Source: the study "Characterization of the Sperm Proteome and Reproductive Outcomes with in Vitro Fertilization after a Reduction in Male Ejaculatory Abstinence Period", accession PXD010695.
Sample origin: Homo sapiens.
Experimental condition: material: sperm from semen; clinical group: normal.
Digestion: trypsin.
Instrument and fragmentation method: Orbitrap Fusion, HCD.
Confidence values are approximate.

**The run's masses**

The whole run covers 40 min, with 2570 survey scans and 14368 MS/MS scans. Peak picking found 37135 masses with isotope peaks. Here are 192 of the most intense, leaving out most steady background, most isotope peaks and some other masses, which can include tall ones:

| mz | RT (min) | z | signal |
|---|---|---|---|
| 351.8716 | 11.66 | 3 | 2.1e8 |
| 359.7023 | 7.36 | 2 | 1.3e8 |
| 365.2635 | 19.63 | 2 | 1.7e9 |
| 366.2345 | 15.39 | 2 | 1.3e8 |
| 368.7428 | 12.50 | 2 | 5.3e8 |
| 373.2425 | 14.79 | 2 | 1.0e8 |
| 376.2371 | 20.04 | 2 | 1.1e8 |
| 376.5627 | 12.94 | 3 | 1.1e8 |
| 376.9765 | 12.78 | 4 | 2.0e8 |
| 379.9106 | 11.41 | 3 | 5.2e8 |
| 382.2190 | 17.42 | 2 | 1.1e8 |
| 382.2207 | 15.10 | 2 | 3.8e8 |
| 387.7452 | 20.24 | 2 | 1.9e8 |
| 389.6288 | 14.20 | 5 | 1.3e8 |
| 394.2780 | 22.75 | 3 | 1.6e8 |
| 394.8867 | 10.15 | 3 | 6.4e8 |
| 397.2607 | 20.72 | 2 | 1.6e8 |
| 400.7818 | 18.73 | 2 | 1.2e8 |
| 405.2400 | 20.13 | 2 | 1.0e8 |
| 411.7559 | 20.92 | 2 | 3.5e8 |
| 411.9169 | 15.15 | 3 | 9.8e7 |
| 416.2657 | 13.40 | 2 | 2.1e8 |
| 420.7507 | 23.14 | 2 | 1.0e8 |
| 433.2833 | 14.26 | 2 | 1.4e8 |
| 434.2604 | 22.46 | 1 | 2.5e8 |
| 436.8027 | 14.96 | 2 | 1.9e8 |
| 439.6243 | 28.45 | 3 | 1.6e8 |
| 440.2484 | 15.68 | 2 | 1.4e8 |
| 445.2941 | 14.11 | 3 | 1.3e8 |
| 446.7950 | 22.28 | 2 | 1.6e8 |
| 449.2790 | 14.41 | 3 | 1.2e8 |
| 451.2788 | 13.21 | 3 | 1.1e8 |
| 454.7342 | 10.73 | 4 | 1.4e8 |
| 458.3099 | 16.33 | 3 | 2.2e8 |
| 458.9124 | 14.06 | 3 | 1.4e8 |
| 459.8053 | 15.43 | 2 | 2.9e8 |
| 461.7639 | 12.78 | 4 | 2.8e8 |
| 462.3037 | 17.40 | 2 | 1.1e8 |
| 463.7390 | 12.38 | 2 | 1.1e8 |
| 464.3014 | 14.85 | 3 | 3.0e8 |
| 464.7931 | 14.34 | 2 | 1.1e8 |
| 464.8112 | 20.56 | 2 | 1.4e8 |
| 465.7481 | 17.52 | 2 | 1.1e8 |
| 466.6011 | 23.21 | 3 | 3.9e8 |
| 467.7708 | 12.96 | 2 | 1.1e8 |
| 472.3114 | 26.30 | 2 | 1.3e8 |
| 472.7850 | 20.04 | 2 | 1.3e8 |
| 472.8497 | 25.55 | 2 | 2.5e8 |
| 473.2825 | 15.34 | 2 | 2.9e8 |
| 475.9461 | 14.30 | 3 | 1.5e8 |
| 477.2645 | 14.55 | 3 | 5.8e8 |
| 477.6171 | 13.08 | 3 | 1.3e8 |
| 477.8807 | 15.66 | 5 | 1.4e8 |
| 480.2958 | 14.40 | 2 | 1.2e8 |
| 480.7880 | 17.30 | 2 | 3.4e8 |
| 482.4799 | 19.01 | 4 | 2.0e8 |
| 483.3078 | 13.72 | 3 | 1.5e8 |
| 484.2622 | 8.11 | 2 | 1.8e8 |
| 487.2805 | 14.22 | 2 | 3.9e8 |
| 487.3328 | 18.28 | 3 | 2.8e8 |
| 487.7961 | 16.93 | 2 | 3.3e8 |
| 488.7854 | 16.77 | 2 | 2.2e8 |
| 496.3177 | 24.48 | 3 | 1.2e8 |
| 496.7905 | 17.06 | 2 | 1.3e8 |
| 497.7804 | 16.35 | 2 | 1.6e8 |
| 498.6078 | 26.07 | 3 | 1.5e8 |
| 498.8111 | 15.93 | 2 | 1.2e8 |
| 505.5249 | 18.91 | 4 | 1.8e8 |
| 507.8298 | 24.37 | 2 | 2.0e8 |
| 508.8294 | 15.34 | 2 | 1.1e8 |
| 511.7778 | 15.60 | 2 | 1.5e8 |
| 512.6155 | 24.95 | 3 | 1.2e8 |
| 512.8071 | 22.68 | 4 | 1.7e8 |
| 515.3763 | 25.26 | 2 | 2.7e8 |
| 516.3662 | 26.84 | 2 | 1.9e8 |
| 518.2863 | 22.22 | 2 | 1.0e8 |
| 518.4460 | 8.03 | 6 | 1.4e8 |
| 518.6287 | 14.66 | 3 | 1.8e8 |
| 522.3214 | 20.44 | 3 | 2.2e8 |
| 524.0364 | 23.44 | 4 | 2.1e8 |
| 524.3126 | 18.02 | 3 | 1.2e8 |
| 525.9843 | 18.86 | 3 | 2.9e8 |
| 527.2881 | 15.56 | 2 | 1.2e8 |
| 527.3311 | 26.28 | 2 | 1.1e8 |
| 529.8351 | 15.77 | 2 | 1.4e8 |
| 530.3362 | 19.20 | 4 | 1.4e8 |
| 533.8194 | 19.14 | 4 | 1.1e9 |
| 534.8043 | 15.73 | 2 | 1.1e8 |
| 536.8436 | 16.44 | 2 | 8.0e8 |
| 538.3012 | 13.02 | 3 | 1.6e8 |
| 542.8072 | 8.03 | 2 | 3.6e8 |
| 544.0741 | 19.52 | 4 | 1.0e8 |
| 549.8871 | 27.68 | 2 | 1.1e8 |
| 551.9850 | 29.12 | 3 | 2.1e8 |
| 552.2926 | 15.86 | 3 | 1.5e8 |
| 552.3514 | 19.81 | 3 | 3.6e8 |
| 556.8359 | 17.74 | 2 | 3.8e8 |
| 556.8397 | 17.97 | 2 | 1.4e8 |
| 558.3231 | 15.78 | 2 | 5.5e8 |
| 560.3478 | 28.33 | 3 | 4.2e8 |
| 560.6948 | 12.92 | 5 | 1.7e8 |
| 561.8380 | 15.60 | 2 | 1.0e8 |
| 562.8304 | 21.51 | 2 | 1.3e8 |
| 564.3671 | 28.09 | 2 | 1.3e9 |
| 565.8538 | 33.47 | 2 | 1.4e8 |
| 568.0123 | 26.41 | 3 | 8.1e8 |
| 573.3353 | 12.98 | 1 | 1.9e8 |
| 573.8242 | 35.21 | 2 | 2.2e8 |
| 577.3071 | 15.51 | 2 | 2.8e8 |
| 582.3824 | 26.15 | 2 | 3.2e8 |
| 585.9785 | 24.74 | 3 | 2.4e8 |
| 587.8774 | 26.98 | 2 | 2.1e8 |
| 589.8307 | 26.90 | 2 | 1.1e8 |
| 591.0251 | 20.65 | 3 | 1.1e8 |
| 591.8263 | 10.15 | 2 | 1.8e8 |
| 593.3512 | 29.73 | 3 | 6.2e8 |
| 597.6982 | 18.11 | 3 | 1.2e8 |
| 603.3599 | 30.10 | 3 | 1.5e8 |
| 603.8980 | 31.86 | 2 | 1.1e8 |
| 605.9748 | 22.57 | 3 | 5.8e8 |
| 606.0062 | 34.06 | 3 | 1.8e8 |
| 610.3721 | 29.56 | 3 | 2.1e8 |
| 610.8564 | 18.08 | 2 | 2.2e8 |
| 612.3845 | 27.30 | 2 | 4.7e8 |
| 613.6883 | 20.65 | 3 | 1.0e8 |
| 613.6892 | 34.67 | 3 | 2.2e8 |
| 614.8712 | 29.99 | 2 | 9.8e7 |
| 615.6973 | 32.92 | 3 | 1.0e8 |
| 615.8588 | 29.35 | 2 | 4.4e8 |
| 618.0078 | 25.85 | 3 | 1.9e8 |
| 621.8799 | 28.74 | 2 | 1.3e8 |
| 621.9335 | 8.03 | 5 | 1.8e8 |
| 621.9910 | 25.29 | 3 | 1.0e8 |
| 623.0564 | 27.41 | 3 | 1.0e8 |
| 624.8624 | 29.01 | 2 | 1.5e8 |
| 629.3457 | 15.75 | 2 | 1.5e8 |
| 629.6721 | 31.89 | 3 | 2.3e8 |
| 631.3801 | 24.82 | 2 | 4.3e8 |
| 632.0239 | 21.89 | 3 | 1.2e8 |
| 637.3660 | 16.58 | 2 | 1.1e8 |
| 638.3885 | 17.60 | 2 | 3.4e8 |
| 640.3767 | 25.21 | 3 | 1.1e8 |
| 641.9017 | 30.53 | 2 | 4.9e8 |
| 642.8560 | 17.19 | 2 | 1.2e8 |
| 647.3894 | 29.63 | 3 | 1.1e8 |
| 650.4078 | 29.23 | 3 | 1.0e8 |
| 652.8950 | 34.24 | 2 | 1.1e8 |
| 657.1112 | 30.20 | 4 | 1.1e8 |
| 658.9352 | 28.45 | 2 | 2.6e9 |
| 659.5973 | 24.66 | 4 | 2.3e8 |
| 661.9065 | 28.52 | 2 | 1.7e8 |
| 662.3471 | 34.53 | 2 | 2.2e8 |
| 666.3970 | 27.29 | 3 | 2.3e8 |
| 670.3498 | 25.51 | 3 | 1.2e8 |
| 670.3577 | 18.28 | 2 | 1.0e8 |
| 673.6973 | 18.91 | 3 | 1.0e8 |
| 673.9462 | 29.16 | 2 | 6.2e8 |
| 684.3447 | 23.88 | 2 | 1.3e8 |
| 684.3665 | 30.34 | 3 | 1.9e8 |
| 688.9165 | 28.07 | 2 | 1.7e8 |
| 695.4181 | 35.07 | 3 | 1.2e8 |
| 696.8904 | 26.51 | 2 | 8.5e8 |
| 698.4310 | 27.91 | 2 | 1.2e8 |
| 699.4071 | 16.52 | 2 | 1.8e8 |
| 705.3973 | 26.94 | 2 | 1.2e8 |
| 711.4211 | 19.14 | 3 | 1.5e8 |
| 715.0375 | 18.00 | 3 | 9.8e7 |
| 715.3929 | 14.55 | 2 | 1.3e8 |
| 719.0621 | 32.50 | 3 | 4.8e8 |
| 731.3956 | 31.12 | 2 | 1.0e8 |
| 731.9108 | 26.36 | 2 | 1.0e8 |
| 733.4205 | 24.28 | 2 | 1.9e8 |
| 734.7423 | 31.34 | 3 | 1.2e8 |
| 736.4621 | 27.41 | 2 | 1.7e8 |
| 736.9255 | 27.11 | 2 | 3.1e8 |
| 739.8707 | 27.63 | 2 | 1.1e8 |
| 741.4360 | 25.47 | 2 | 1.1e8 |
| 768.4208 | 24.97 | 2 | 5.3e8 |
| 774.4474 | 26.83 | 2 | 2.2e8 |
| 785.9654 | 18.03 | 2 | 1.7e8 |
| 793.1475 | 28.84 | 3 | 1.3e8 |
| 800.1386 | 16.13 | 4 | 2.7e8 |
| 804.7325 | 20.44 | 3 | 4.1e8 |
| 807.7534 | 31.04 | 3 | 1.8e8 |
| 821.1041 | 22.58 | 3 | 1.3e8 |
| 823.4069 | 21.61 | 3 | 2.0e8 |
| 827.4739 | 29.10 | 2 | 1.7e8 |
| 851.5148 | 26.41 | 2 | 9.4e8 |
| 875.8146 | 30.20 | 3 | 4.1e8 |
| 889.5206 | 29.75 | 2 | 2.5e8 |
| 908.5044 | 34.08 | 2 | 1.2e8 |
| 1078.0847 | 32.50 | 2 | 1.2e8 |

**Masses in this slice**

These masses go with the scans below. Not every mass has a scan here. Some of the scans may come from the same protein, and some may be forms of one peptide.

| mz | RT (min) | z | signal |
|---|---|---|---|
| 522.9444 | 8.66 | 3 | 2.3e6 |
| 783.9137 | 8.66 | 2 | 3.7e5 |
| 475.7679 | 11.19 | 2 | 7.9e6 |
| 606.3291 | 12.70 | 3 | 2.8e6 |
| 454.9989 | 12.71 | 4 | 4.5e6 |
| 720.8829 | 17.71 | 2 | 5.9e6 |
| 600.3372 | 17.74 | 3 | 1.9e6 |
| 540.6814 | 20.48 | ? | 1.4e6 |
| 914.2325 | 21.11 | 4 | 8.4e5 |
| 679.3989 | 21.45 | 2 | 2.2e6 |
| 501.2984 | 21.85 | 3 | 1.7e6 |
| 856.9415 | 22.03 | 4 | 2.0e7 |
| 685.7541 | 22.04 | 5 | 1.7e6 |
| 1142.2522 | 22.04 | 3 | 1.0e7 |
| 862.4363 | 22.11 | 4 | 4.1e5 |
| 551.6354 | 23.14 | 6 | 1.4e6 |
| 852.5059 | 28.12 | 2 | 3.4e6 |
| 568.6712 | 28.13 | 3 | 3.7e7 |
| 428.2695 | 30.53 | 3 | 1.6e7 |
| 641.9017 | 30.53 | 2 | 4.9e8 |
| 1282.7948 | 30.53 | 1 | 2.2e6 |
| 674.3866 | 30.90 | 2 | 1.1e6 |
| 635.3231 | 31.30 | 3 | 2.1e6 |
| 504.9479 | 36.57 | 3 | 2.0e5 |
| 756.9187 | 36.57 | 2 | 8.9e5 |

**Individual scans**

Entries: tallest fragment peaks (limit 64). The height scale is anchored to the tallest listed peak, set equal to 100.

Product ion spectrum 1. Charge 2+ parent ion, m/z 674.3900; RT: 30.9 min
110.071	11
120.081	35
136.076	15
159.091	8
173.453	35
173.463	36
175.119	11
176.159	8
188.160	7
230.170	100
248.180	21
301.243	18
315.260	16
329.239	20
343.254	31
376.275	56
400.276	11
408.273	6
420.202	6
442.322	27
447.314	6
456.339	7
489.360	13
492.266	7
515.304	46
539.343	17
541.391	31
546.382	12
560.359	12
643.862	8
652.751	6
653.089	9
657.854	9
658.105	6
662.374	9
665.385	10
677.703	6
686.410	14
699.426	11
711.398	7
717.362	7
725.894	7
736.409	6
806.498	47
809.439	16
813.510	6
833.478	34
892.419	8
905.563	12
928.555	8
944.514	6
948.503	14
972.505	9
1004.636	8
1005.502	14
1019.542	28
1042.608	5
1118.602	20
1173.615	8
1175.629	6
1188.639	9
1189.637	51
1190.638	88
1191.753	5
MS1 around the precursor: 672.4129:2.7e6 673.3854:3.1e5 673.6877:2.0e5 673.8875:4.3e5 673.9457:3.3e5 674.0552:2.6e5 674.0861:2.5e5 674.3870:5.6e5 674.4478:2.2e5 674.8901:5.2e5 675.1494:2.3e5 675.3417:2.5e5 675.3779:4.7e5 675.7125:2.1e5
Matched peaks:
y1 +K[TMT6plex]: 376.275
y2 +Y: 539.343
y3 +F: 686.410
y4 +F: 833.478
y5 +D: 948.503
y6 +A: 1019.542
b1 +[TMT6plex]-V: 329.239
b2 +A: 400.276
b3 +D: 515.304
b4 +F: 662.374
b5 +F: 809.439
b6 +Y: 972.505
a1: 301.243
a6: 944.514
p-H2O^2: 665.385
F immonium: 120.081
Y immonium: 136.076
tag ion: 230.170
ID: [TMT6plex]-VADFFYK[TMT6plex] (99%)
Source protein: Intermembrane lipid transfer protein VPS13D (VPS13D, Q5THJ4)

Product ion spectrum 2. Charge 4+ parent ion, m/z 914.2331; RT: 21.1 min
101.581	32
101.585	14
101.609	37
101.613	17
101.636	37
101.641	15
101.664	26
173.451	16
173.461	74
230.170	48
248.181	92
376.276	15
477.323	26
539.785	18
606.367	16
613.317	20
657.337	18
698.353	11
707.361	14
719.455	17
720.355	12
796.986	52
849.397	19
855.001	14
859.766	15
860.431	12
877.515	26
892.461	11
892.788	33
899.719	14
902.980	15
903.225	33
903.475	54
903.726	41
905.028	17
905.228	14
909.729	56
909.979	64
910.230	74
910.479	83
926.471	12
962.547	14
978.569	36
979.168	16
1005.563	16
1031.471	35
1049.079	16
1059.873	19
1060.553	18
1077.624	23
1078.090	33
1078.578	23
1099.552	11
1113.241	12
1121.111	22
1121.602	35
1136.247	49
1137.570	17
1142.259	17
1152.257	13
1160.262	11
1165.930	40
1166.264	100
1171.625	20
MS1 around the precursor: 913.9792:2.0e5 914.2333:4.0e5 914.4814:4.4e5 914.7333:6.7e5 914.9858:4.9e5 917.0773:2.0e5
Matched peaks:
y1 +K[TMT6plex]: 376.276
y2 +T: 477.323
y3 +E: 606.367
y4 +L: 719.455
y6 +GT: 877.515
y7 +T: 978.569
y8 +V: 1077.624
y11^2 +TGK[TMT6plex]: 796.986
y13^2 +TD: 905.028
y15^2 +SN: 1005.563
y16^2 +S: 1049.079
y18^2 +SG: 1121.111
y19^2 +T: 1171.625
b8^2: 539.785
b9^2 +F: 613.317
b11^2 +ST: 707.361
b18^2: 1031.471
b21^3 +TGK[TMT6plex]: 859.766
b22^3 +V: 892.788
b23^3 +T: 926.471
b25^3 +GT: 979.168
b27^3 +LE: 1059.873
b8-H2O: 1060.553
b11-H2O^2: 698.353
p-H2O^4: 909.729
p-NH3^4: 909.979
tag ion: 230.170
p-NH3^4 13C: 910.230
p-NH3^4 13C2: 910.479
ID: TK[TMT6plex]SC[Carbamidomethyl]SGVEFSTSGSSNTDTGK[TMT6plex]VTGTLETK[TMT6plex] (90%)
Source protein: Non-selective voltage-gated ion channel VDAC2 (VDAC2, P45880)

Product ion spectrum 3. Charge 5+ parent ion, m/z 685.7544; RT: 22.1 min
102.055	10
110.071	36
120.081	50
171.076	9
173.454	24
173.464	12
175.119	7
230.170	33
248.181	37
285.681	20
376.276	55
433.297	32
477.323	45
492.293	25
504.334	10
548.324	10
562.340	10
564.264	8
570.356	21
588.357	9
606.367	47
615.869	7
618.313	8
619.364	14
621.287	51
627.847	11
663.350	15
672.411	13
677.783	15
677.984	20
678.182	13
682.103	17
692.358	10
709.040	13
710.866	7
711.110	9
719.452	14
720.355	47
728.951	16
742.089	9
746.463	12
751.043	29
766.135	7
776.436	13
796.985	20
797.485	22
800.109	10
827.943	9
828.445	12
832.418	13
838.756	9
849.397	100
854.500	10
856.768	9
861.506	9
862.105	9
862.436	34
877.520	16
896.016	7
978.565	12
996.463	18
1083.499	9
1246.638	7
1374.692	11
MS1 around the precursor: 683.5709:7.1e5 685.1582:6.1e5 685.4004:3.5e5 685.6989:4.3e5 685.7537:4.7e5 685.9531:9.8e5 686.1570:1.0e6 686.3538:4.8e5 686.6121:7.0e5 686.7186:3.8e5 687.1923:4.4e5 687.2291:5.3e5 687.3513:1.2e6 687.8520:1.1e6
Relative to scan 2, the neutral mass is about 229.17 Da lighter. Shared peaks include that scan's y1, y2, y3, y4, y6, y7 and y11^2.
Matched peaks:
y1 +K[TMT6plex]: 376.276
y2 +T: 477.323
y3 +E: 606.367
y4 +L: 719.452
y6 +GT: 877.520
y7 +T: 978.565
y10^2 +GK[TMT6plex]V: 746.463
y11^2 +T: 796.985
y12^2 +D: 854.500
b3 +[TMT6plex]-SC[Carbamidomethyl]S: 564.264
b4 +G: 621.287
b5 +V: 720.355
b6 +E: 849.397
b7 +F: 996.463
b8 +S: 1083.499
y3-H2O: 588.357
y13-H2O^2: 896.016
a5: 692.358
E immonium: 102.055
F immonium: 120.081
tag ion: 230.170
y11^2 13C: 797.485
ID: [TMT6plex]-SC[Carbamidomethyl]SGVEFSTSGSSNTDTGK[TMT6plex]VTGTLETK[TMT6plex] (99%)
Source protein: Non-selective voltage-gated ion channel VDAC2 (VDAC2, P45880)

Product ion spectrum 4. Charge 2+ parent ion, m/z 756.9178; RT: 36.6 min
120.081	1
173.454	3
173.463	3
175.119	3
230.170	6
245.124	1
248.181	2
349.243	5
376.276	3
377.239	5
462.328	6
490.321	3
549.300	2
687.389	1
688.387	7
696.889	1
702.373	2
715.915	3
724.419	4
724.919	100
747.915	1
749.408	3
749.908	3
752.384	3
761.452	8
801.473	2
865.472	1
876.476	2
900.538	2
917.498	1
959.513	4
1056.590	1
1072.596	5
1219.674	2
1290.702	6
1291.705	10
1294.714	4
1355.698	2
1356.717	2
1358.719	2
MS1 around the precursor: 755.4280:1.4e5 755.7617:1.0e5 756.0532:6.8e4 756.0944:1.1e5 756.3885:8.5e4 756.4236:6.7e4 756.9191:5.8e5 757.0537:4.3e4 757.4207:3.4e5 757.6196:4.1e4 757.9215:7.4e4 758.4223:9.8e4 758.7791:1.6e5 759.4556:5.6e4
Matched peaks:
y1 +R: 175.119
y5: 549.300
y7 +LV: 761.452
y8 +D: 876.476
b1 +[TMT6plex]-F: 377.239
b2 +I: 490.321
b4 +M[Oxidation]D: 752.384
b5 +L: 865.472
y2-NH3: 245.124
y9-CH4SO: 959.513
y10-CH4SO: 1072.596
b4-CH4SO: 688.387
b5-CH4SO: 801.473
b6-CH4SO: 900.538
a1: 349.243
a2: 462.328
p-CH4SO^2: 724.919
p-H2O^2: 747.915
F immonium: 120.081
tag ion: 230.170
ID: [TMT6plex]-FIM[Oxidation]DLVSSLSR (99%)
Source protein: Neprilysin (MME, P08473)

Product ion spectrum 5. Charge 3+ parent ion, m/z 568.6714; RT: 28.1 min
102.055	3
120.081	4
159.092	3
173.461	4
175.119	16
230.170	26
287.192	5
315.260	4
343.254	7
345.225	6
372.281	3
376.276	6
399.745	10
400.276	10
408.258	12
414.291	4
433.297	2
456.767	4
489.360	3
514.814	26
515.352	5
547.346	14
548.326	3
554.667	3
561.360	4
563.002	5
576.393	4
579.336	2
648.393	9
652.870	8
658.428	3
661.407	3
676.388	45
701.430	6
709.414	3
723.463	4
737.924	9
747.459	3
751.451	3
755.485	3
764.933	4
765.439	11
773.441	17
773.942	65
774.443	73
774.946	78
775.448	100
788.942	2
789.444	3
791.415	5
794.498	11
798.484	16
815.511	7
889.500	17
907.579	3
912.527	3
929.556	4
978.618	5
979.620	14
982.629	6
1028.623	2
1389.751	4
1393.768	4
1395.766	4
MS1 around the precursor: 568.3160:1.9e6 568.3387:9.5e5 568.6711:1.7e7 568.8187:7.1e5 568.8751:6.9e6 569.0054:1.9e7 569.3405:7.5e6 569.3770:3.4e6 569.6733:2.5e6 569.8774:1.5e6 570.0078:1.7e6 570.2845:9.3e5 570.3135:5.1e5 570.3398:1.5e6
Matched peaks:
y1 +R: 175.119
y4 +PWK[TMT6plex]: 815.511
y4^2: 408.258
y5 +N: 929.556
y6 +V: 1028.623
y6^2: 514.814
y7^2 +E: 579.336
y8^2 +F: 652.870
y9^2 +L: 709.414
b1 +[TMT6plex]-G: 287.192
b2 +L: 400.276
b3 +F: 547.346
b4 +E: 676.388
b6 +VN: 889.500
y2-NH3: 515.352
y3-NH3: 701.430
y4-NH3: 798.484
y4-NH3^2: 399.745
y5-NH3: 912.527
y5-NH3^2: 456.767
a2: 372.281
a4: 648.393
p-NH3^3: 563.002
E immonium: 102.055
F immonium: 120.081
W immonium: 159.092
tag ion: 230.170
ID: [TMT6plex]-GLFEVNPWK[TMT6plex]R (99%)
Source protein: Adipocyte plasma membrane-associated protein (APMAP, Q9HDC9)

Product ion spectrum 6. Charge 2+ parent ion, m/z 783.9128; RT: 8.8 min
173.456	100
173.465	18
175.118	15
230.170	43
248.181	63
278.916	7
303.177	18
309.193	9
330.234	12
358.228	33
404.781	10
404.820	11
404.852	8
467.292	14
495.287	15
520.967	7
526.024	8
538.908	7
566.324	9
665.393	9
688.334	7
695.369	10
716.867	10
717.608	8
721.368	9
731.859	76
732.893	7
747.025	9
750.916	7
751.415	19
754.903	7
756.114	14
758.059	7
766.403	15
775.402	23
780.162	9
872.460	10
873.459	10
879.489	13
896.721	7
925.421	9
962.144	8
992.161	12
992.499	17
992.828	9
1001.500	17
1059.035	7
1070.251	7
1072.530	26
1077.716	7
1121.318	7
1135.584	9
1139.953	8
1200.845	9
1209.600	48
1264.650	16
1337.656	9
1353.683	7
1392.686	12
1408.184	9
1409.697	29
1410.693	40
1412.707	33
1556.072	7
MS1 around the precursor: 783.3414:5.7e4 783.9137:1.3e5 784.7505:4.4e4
Matched peaks:
y1 +R: 175.118
y2 +Q: 303.177
y5 +QQE: 688.334
y7 +AL: 872.460
y8 +E: 1001.500
y9 +A: 1072.530
y10 +H: 1209.600
b1 +[TMT6plex]-Q: 358.228
b2 +H: 495.287
b3 +A: 566.324
b4 +E: 695.369
b5 +A: 766.403
b6 +L: 879.489
b9 +QQE: 1264.650
b10 +Q: 1392.686
a1: 330.234
a2: 467.292
p-NH3^2: 775.402
tag ion: 230.170
y7 13C: 873.459
ID: [TMT6plex]-QHAEALQQEQR (99%)
Source protein: TRAF3-interacting protein 1 (TRAF3IP1, Q8TDR0)

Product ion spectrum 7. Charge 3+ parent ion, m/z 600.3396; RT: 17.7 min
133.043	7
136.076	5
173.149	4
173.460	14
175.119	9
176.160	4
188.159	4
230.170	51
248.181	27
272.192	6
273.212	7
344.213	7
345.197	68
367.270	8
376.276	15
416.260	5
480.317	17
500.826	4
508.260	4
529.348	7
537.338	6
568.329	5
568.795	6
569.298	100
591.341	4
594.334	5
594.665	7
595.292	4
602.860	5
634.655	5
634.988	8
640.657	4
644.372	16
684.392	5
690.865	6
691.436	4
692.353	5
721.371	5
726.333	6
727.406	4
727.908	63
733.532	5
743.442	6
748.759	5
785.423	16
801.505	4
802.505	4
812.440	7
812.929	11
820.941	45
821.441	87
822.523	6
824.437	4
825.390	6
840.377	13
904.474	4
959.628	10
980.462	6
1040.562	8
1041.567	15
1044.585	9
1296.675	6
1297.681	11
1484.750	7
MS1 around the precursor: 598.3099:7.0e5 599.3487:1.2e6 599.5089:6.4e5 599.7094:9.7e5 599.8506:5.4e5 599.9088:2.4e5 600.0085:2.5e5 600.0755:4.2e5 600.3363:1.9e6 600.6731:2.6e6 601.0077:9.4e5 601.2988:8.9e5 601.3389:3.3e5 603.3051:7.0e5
Matched peaks:
y1 +K[TMT6plex]: 376.276
y2 +K[TMT6plex]: 733.532
y2^2: 367.270
y4 +PE: 959.628
y4^2: 480.317
y5^2 +N: 537.338
y6^2 +M: 602.860
y7^2 +Y: 684.392
y8^2 +S: 727.908
b1 +[TMT6plex]-N[Deamidated]: 345.197
b3 +SY: 595.292
b4 +M: 726.333
b5 +N: 840.377
p-H2O^3: 594.334
p-NH3^3: 594.665
Y immonium: 136.076
tag ion: 230.170
ID: [TMT6plex]-N[Deamidated]SYMNPEK[TMT6plex]K[TMT6plex] (99%)
Source protein: Neprilysin (MME, P08473)

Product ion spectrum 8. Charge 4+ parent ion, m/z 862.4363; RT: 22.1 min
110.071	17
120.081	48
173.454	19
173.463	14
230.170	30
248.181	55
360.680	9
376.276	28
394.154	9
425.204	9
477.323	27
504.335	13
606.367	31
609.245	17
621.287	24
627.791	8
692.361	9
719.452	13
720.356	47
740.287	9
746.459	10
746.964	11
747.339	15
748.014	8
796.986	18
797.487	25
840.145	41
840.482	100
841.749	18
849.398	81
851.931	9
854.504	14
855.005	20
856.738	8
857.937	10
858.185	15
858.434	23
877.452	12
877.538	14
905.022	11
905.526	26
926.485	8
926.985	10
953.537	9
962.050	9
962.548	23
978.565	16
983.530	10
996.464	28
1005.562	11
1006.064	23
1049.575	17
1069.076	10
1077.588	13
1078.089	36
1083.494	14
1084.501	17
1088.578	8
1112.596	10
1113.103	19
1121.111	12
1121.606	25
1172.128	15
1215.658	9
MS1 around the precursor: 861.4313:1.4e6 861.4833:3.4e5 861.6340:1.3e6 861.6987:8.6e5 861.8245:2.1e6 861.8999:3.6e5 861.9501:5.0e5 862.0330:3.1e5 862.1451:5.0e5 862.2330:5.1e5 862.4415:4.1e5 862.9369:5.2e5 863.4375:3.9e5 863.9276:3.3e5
Matched peaks: nothing assigned
ID: not identified

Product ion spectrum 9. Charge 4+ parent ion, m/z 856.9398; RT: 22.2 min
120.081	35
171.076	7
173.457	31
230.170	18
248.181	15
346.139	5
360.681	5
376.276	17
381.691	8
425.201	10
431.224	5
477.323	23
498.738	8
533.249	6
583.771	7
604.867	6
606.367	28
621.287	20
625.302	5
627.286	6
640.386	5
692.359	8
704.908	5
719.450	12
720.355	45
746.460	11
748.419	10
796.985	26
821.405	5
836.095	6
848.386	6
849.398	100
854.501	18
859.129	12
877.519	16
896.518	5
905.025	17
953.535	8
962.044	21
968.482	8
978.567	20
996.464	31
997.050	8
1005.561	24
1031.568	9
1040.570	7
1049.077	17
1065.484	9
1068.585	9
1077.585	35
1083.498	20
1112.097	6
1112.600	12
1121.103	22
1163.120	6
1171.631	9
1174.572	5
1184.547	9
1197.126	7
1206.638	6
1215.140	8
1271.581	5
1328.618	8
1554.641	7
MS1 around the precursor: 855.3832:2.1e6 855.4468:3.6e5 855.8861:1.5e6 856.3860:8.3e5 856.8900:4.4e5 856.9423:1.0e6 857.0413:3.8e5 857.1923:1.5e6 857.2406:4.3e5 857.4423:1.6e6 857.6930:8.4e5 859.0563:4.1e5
Same neutral mass as scan 3, at another charge and at about the same time. Recurring here: that scan's y2, y3, y4, y6, y7, y10^2, y11^2 and y12^2.
Matched peaks:
y1 +K[TMT6plex]: 376.276
y2 +T: 477.323
y3 +E: 606.367
y4 +L: 719.450
y6 +GT: 877.519
y7 +T: 978.567
y10^2 +GK[TMT6plex]V: 746.460
y11^2 +T: 796.985
y12^2 +D: 854.501
y13^2 +T: 905.025
y14^2 +N: 962.044
y15^2 +S: 1005.561
y16^2 +S: 1049.077
y17^2 +G: 1077.585
y18^2 +S: 1121.103
y19^2 +T: 1171.631
y20^2 +S: 1215.140
b4: 621.287
b5 +V: 720.355
b6 +E: 849.398
b7 +F: 996.464
b8 +S: 1083.498
b9 +T: 1184.547
b10 +S: 1271.581
y14-NH3^2: 953.535
y15-NH3^2: 997.050
y16-NH3^2: 1040.570
y17-H2O^2: 1068.585
y18-H2O^2: 1112.097
y19-NH3^2: 1163.120
y20-NH3^2: 1206.638
b8-H2O: 1065.484
a5: 692.359
a6: 821.405
internal-GSSN: 346.139
F immonium: 120.081
tag ion: 230.170
y18-H2O^2 13C: 1112.600
ID: [TMT6plex]-SC[Carbamidomethyl]SGVEFSTSGSSNTDTGK[TMT6plex]VTGTLETK[TMT6plex] (99%)
Source protein: Non-selective voltage-gated ion channel VDAC2 (VDAC2, P45880)

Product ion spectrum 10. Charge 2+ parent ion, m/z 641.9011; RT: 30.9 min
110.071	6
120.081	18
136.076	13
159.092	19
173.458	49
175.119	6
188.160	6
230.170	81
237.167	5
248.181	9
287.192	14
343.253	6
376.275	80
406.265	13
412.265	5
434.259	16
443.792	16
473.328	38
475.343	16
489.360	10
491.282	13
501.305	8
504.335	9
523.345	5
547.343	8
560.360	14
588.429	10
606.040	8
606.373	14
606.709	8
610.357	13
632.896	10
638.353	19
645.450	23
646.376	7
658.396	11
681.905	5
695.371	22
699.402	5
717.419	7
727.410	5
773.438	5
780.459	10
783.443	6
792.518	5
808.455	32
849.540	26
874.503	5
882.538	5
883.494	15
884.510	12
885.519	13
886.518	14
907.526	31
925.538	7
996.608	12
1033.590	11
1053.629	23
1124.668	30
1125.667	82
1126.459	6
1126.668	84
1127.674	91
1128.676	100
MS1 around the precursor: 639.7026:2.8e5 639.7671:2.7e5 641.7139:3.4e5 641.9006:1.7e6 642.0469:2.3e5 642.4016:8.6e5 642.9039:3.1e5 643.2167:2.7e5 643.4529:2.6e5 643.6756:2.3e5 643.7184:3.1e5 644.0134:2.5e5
Matched peaks:
y1 +K[TMT6plex]: 376.275
y2 +V: 475.343
y3 +L: 588.429
y4 +G: 645.450
y5 +F: 792.518
y6 +G: 849.540
y7 +F: 996.608
b1 +[TMT6plex]-G: 287.192
b2 +F: 434.259
b3 +G: 491.282
b4 +F: 638.353
b5 +G: 695.371
b6 +L: 808.455
b7 +V: 907.526
a2: 406.265
a4: 610.357
a6: 780.459
p-H2O^2: 632.896
F immonium: 120.081
tag ion: 230.170
ID: [TMT6plex]-GFGFGLVK[TMT6plex] (99%)
Source protein: Non-selective voltage-gated ion channel VDAC2 (VDAC2, P45880)

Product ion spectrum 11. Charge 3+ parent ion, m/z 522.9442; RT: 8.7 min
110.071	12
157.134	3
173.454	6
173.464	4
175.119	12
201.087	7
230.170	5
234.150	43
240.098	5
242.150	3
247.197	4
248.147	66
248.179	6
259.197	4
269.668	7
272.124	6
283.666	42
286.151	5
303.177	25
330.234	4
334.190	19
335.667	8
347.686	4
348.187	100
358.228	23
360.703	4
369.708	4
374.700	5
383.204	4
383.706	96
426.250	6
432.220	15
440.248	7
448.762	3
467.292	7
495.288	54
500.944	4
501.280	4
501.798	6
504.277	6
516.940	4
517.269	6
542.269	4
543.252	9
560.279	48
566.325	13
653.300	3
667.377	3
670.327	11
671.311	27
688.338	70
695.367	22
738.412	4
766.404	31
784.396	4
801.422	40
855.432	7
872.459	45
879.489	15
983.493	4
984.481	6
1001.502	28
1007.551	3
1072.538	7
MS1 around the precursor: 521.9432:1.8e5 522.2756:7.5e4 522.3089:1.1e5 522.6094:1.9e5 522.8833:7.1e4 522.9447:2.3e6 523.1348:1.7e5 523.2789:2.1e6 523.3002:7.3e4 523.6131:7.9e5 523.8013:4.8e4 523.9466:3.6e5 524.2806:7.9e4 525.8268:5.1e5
Same neutral mass as scan 6, in a different charge state and at about the same time. Shared peaks include that scan's b5, b6, y1, y2, y5, y7, y8 and y9.
Matched peaks:
y1 +R: 175.119
y2 +Q: 303.177
y3 +E: 432.220
y4 +Q: 560.279
y5 +Q: 688.338
y6 +L: 801.422
y7 +A: 872.459
y8 +E: 1001.502
y9 +A: 1072.538
b1 +[TMT6plex]-Q: 358.228
b2 +H: 495.288
b2^2: 248.147
b3 +A: 566.325
b3^2: 283.666
b4 +E: 695.367
b4^2: 348.187
b5 +A: 766.404
b5^2: 383.706
b6 +L: 879.489
b6^2: 440.248
b7 +Q: 1007.551
b7^2: 504.277
y2-NH3: 286.151
y4-H2O: 542.269
y4-NH3: 543.252
y5-H2O: 670.327
y5-NH3: 671.311
y5-H2O^2: 335.667
y6-NH3: 784.396
y7-NH3: 855.432
y8-H2O: 983.493
y8-NH3: 984.481
b5-H2O^2: 374.700
a1: 330.234
a2: 467.292
a4: 667.377
a5: 738.412
p-H2O^3: 516.940
p-NH3^3: 517.269
internal-AE: 201.087
internal-LQ: 242.150
internal-AEA: 272.124
H immonium: 110.071
tag ion: 230.170
ID: [TMT6plex]-QHAEALQQEQR (99%)
Source protein: TRAF3-interacting protein 1 (TRAF3IP1, Q8TDR0)

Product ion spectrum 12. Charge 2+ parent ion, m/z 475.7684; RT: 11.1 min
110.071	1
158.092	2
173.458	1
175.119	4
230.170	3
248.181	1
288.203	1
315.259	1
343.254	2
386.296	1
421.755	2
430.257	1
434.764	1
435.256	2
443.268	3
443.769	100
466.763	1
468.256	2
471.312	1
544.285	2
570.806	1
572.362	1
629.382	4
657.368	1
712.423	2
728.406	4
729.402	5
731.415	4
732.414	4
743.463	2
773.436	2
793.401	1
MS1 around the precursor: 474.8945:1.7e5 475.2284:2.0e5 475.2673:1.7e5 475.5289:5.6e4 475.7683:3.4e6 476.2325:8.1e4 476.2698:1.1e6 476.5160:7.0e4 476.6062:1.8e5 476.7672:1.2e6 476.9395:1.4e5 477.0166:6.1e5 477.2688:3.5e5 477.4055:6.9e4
Matched peaks:
y1 +R: 175.119
b1 +[TMT6plex]-L: 343.254
b3 +AG: 471.312
y1-NH3: 158.092
y6-CH4SO: 544.285
b6-CH4SO: 712.423
a1: 315.259
a2: 386.296
p-CH4SO^2: 443.769
p-H2O^2: 466.763
tag ion: 230.170
ID: [TMT6plex]-LAGM[Oxidation]TGR (90%)
Source protein: Mitochondrial inner membrane m-AAA protease component paraplegin (SPG7, Q9UQ90)

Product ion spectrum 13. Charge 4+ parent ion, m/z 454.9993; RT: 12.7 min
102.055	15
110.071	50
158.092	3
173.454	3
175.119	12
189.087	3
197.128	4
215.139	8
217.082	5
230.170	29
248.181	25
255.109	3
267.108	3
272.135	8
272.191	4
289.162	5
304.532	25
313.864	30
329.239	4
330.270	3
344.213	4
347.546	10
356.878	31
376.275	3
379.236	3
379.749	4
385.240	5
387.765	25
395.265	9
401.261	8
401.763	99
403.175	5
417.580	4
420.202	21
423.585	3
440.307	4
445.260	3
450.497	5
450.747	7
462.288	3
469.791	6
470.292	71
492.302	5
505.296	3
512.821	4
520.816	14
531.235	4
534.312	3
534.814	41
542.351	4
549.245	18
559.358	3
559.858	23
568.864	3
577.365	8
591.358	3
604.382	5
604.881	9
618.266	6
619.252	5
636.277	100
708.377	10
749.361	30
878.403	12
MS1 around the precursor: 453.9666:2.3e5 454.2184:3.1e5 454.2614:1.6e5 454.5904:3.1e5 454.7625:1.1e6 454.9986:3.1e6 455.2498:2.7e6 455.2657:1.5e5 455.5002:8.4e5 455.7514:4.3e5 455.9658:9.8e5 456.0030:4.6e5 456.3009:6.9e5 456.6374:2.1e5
Matched peaks:
y1 +R: 175.119
y2 +N: 289.162
y3 +M: 420.202
y4 +E: 549.245
y5 +S: 636.277
y6 +I: 749.361
y7 +E: 878.403
b1 +[TMT6plex]-N: 344.213
b2 +T: 445.260
b3^2 +K[TMT6plex]: 401.763
b4^2 +H: 470.292
b4^3: 313.864
b5^2 +E: 534.814
b5^3: 356.878
b6^2 +I: 591.358
b7^3 +S: 423.585
y1-NH3: 158.092
y2-NH3: 272.135
y3-NH3: 403.175
y4-H2O: 531.235
y5-H2O: 618.266
y5-NH3: 619.252
p-H2O^4: 450.497
p-NH3^4: 450.747
internal-SE-CO: 189.087
internal-SE: 217.082
internal-HE: 267.108
E immonium: 102.055
H immonium: 110.071
tag ion: 230.170
ID: [TMT6plex]-NTK[TMT6plex]HEISEMNR (99%)
Source protein: Keratin, type II cytoskeletal 5 (KRT5, P13647) (or a close relative), a common contaminant

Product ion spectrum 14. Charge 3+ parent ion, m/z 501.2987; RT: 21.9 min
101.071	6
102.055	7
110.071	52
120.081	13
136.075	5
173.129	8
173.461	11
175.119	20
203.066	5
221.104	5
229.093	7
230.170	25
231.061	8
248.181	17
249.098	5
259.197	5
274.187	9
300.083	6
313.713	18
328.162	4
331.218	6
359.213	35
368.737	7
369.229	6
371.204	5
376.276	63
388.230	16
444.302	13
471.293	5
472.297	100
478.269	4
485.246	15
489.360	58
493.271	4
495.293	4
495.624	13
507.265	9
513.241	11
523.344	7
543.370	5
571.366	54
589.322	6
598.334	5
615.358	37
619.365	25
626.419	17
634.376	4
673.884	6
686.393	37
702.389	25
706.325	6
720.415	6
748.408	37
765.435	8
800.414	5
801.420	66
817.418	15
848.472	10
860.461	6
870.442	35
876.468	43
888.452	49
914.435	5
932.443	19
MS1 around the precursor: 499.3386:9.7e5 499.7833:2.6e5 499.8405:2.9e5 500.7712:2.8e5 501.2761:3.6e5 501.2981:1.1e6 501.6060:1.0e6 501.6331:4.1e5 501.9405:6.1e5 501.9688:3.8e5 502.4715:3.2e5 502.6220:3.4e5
Matched peaks:
y1 +K[TMT6plex]: 376.276
y2 +L: 489.360
y3 +H: 626.419
y3^2: 313.713
b1 +[TMT6plex]-E: 359.213
b2 +I: 472.297
b3 +F: 619.365
b4 +E: 748.408
b5 +Q: 876.468
b6^2 +H: 507.265
y4-NH3^2: 369.229
a1: 331.218
a2: 444.302
a4: 720.415
a5: 848.472
p-H2O^3: 495.293
p-NH3^3: 495.624
Q immonium: 101.071
E immonium: 102.055
H immonium: 110.071
F immonium: 120.081
tag ion: 230.170
ID: [TMT6plex]-EIFEQHLK[TMT6plex] (99%)
Source protein: Mitochondrial inner membrane m-AAA protease component paraplegin (SPG7, Q9UQ90)

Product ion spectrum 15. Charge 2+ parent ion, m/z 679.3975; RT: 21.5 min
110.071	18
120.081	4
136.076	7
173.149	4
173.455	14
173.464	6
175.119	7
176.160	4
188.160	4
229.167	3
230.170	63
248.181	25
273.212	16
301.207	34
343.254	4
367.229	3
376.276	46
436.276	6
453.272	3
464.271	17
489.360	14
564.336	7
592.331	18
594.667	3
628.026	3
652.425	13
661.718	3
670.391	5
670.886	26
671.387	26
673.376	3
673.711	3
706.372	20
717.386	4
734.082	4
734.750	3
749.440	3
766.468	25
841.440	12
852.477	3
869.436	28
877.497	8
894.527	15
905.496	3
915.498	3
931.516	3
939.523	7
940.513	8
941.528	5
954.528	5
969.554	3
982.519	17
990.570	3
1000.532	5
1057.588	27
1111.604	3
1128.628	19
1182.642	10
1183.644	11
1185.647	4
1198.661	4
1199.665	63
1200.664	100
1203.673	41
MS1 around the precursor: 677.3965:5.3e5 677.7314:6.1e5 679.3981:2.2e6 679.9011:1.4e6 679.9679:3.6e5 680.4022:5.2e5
Matched peaks:
y1 +K[TMT6plex]: 376.276
y2 +I: 489.360
y3 +Y: 652.425
y4 +N: 766.468
y5 +Q: 894.527
y6 +Y: 1057.588
b1 +[TMT6plex]-A: 301.207
b2 +Y: 464.271
b3 +Q: 592.331
b4 +N: 706.372
b5 +Y: 869.436
b6 +I: 982.519
y4-NH3: 749.440
y5-NH3: 877.497
a1: 273.212
a2: 436.276
a3: 564.336
a5: 841.440
a6: 954.528
p-H2O^2: 670.391
p-NH3^2: 670.886
Y immonium: 136.076
tag ion: 230.170
p-NH3^2 13C: 671.387
ID: [TMT6plex]-AYQNYIK[TMT6plex] (99%)
Source protein: Neprilysin (MME, P08473)

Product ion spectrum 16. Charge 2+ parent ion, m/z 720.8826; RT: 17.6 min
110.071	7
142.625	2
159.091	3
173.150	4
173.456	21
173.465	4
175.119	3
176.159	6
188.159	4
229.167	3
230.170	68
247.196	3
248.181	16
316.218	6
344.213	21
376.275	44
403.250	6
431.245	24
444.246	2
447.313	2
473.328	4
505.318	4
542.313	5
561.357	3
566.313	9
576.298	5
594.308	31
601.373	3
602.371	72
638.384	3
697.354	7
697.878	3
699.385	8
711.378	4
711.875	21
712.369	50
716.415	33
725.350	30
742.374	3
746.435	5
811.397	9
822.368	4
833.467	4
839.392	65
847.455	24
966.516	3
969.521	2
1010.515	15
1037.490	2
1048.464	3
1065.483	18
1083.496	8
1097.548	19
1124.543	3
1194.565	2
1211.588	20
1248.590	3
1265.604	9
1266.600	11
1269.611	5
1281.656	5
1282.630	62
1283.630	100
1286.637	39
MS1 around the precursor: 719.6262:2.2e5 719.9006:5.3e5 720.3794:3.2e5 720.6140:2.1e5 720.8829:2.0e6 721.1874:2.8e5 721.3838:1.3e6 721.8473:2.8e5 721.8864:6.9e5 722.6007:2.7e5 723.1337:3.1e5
Matched peaks:
y1 +K[TMT6plex]: 376.275
y2 +E: 505.318
y3 +P: 602.371
y4 +N: 716.415
y5 +M: 847.455
y6 +Y: 1010.515
y7 +S: 1097.548
b1 +[TMT6plex]-N: 344.213
b2 +S: 431.245
b3 +Y: 594.308
b4 +M: 725.350
b5 +N: 839.392
b7 +PE: 1065.483
y4-NH3: 699.385
b3-H2O: 576.298
b5-NH3: 822.368
b7-NH3: 1048.464
a1: 316.218
a2: 403.250
a3: 566.313
a4: 697.354
a5: 811.397
a7: 1037.490
p-H2O^2: 711.875
p-NH3^2: 712.369
tag ion: 230.170
ID: [TMT6plex]-NSYMNPEK[TMT6plex] (99%)
Source protein: Neprilysin (MME, P08473)

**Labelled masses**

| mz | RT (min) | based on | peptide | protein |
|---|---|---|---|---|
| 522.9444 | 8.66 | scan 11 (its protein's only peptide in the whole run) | [TMT6plex]-QHAEALQQEQR | TRAF3IP1 (rests on one peptide) |
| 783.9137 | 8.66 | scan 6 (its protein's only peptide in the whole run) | [TMT6plex]-QHAEALQQEQR | TRAF3IP1 (rests on one peptide) |
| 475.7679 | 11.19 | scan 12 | [TMT6plex]-LAGM[Oxidation]TGR | SPG7 |
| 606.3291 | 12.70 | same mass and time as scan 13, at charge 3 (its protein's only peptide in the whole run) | [TMT6plex]-NTK[TMT6plex]HEISEMNR | KRT5 (or a close relative), a contaminant (rests on one peptide) |
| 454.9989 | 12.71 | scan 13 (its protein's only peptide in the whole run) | [TMT6plex]-NTK[TMT6plex]HEISEMNR | KRT5 (or a close relative), a contaminant (rests on one peptide) |
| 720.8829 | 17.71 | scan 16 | [TMT6plex]-NSYMNPEK[TMT6plex] | MME |
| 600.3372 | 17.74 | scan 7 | [TMT6plex]-N[Deamidated]SYMNPEK[TMT6plex]K[TMT6plex] | MME |
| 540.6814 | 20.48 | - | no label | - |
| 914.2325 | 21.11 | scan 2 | TK[TMT6plex]SC[Carbamidomethyl]SGVEFSTSGSSNTDTGK[TMT6plex]VTGTLETK[TMT6plex] | VDAC2 |
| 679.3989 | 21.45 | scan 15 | [TMT6plex]-AYQNYIK[TMT6plex] | MME |
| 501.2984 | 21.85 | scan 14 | [TMT6plex]-EIFEQHLK[TMT6plex] | SPG7 |
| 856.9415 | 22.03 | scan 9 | [TMT6plex]-SC[Carbamidomethyl]SGVEFSTSGSSNTDTGK[TMT6plex]VTGTLETK[TMT6plex] | VDAC2 |
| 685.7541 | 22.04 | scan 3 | [TMT6plex]-SC[Carbamidomethyl]SGVEFSTSGSSNTDTGK[TMT6plex]VTGTLETK[TMT6plex] | VDAC2 |
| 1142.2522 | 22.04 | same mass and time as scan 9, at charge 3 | [TMT6plex]-SC[Carbamidomethyl]SGVEFSTSGSSNTDTGK[TMT6plex]VTGTLETK[TMT6plex] | VDAC2 |
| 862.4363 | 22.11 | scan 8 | no label | - |
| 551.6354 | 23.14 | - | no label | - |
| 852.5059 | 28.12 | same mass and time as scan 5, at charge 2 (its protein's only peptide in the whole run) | [TMT6plex]-GLFEVNPWK[TMT6plex]R | APMAP (rests on one peptide) |
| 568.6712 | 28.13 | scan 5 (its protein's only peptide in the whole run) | [TMT6plex]-GLFEVNPWK[TMT6plex]R | APMAP (rests on one peptide) |
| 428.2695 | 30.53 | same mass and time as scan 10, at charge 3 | [TMT6plex]-GFGFGLVK[TMT6plex] | VDAC2 |
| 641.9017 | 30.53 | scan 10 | [TMT6plex]-GFGFGLVK[TMT6plex] | VDAC2 |
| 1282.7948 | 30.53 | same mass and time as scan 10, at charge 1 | [TMT6plex]-GFGFGLVK[TMT6plex] | VDAC2 |
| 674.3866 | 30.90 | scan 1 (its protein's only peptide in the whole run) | [TMT6plex]-VADFFYK[TMT6plex] | VPS13D (rests on one peptide) |
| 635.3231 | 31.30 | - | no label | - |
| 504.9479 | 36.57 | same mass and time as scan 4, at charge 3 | [TMT6plex]-FIM[Oxidation]DLVSSLSR | MME |
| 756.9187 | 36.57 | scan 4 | [TMT6plex]-FIM[Oxidation]DLVSSLSR | MME |

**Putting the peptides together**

- Scans 2, 3, 9 and 10: 3 peptides of Non-selective voltage-gated ion channel VDAC2 (VDAC2, P45880). These scans cover residues 32-39 and 44-72 of its 294 residues.
- Scans 4, 7, 15 and 16: 4 peptides of Neprilysin (MME, P08473). These scans cover residues 375-385, 661-667 and 738-746 of its 750 residues.
- Scans 12 and 14: 2 peptides of Mitochondrial inner membrane m-AAA protease component paraplegin (SPG7, Q9UQ90). These scans cover residues 274-280 and 487-494 of its 795 residues.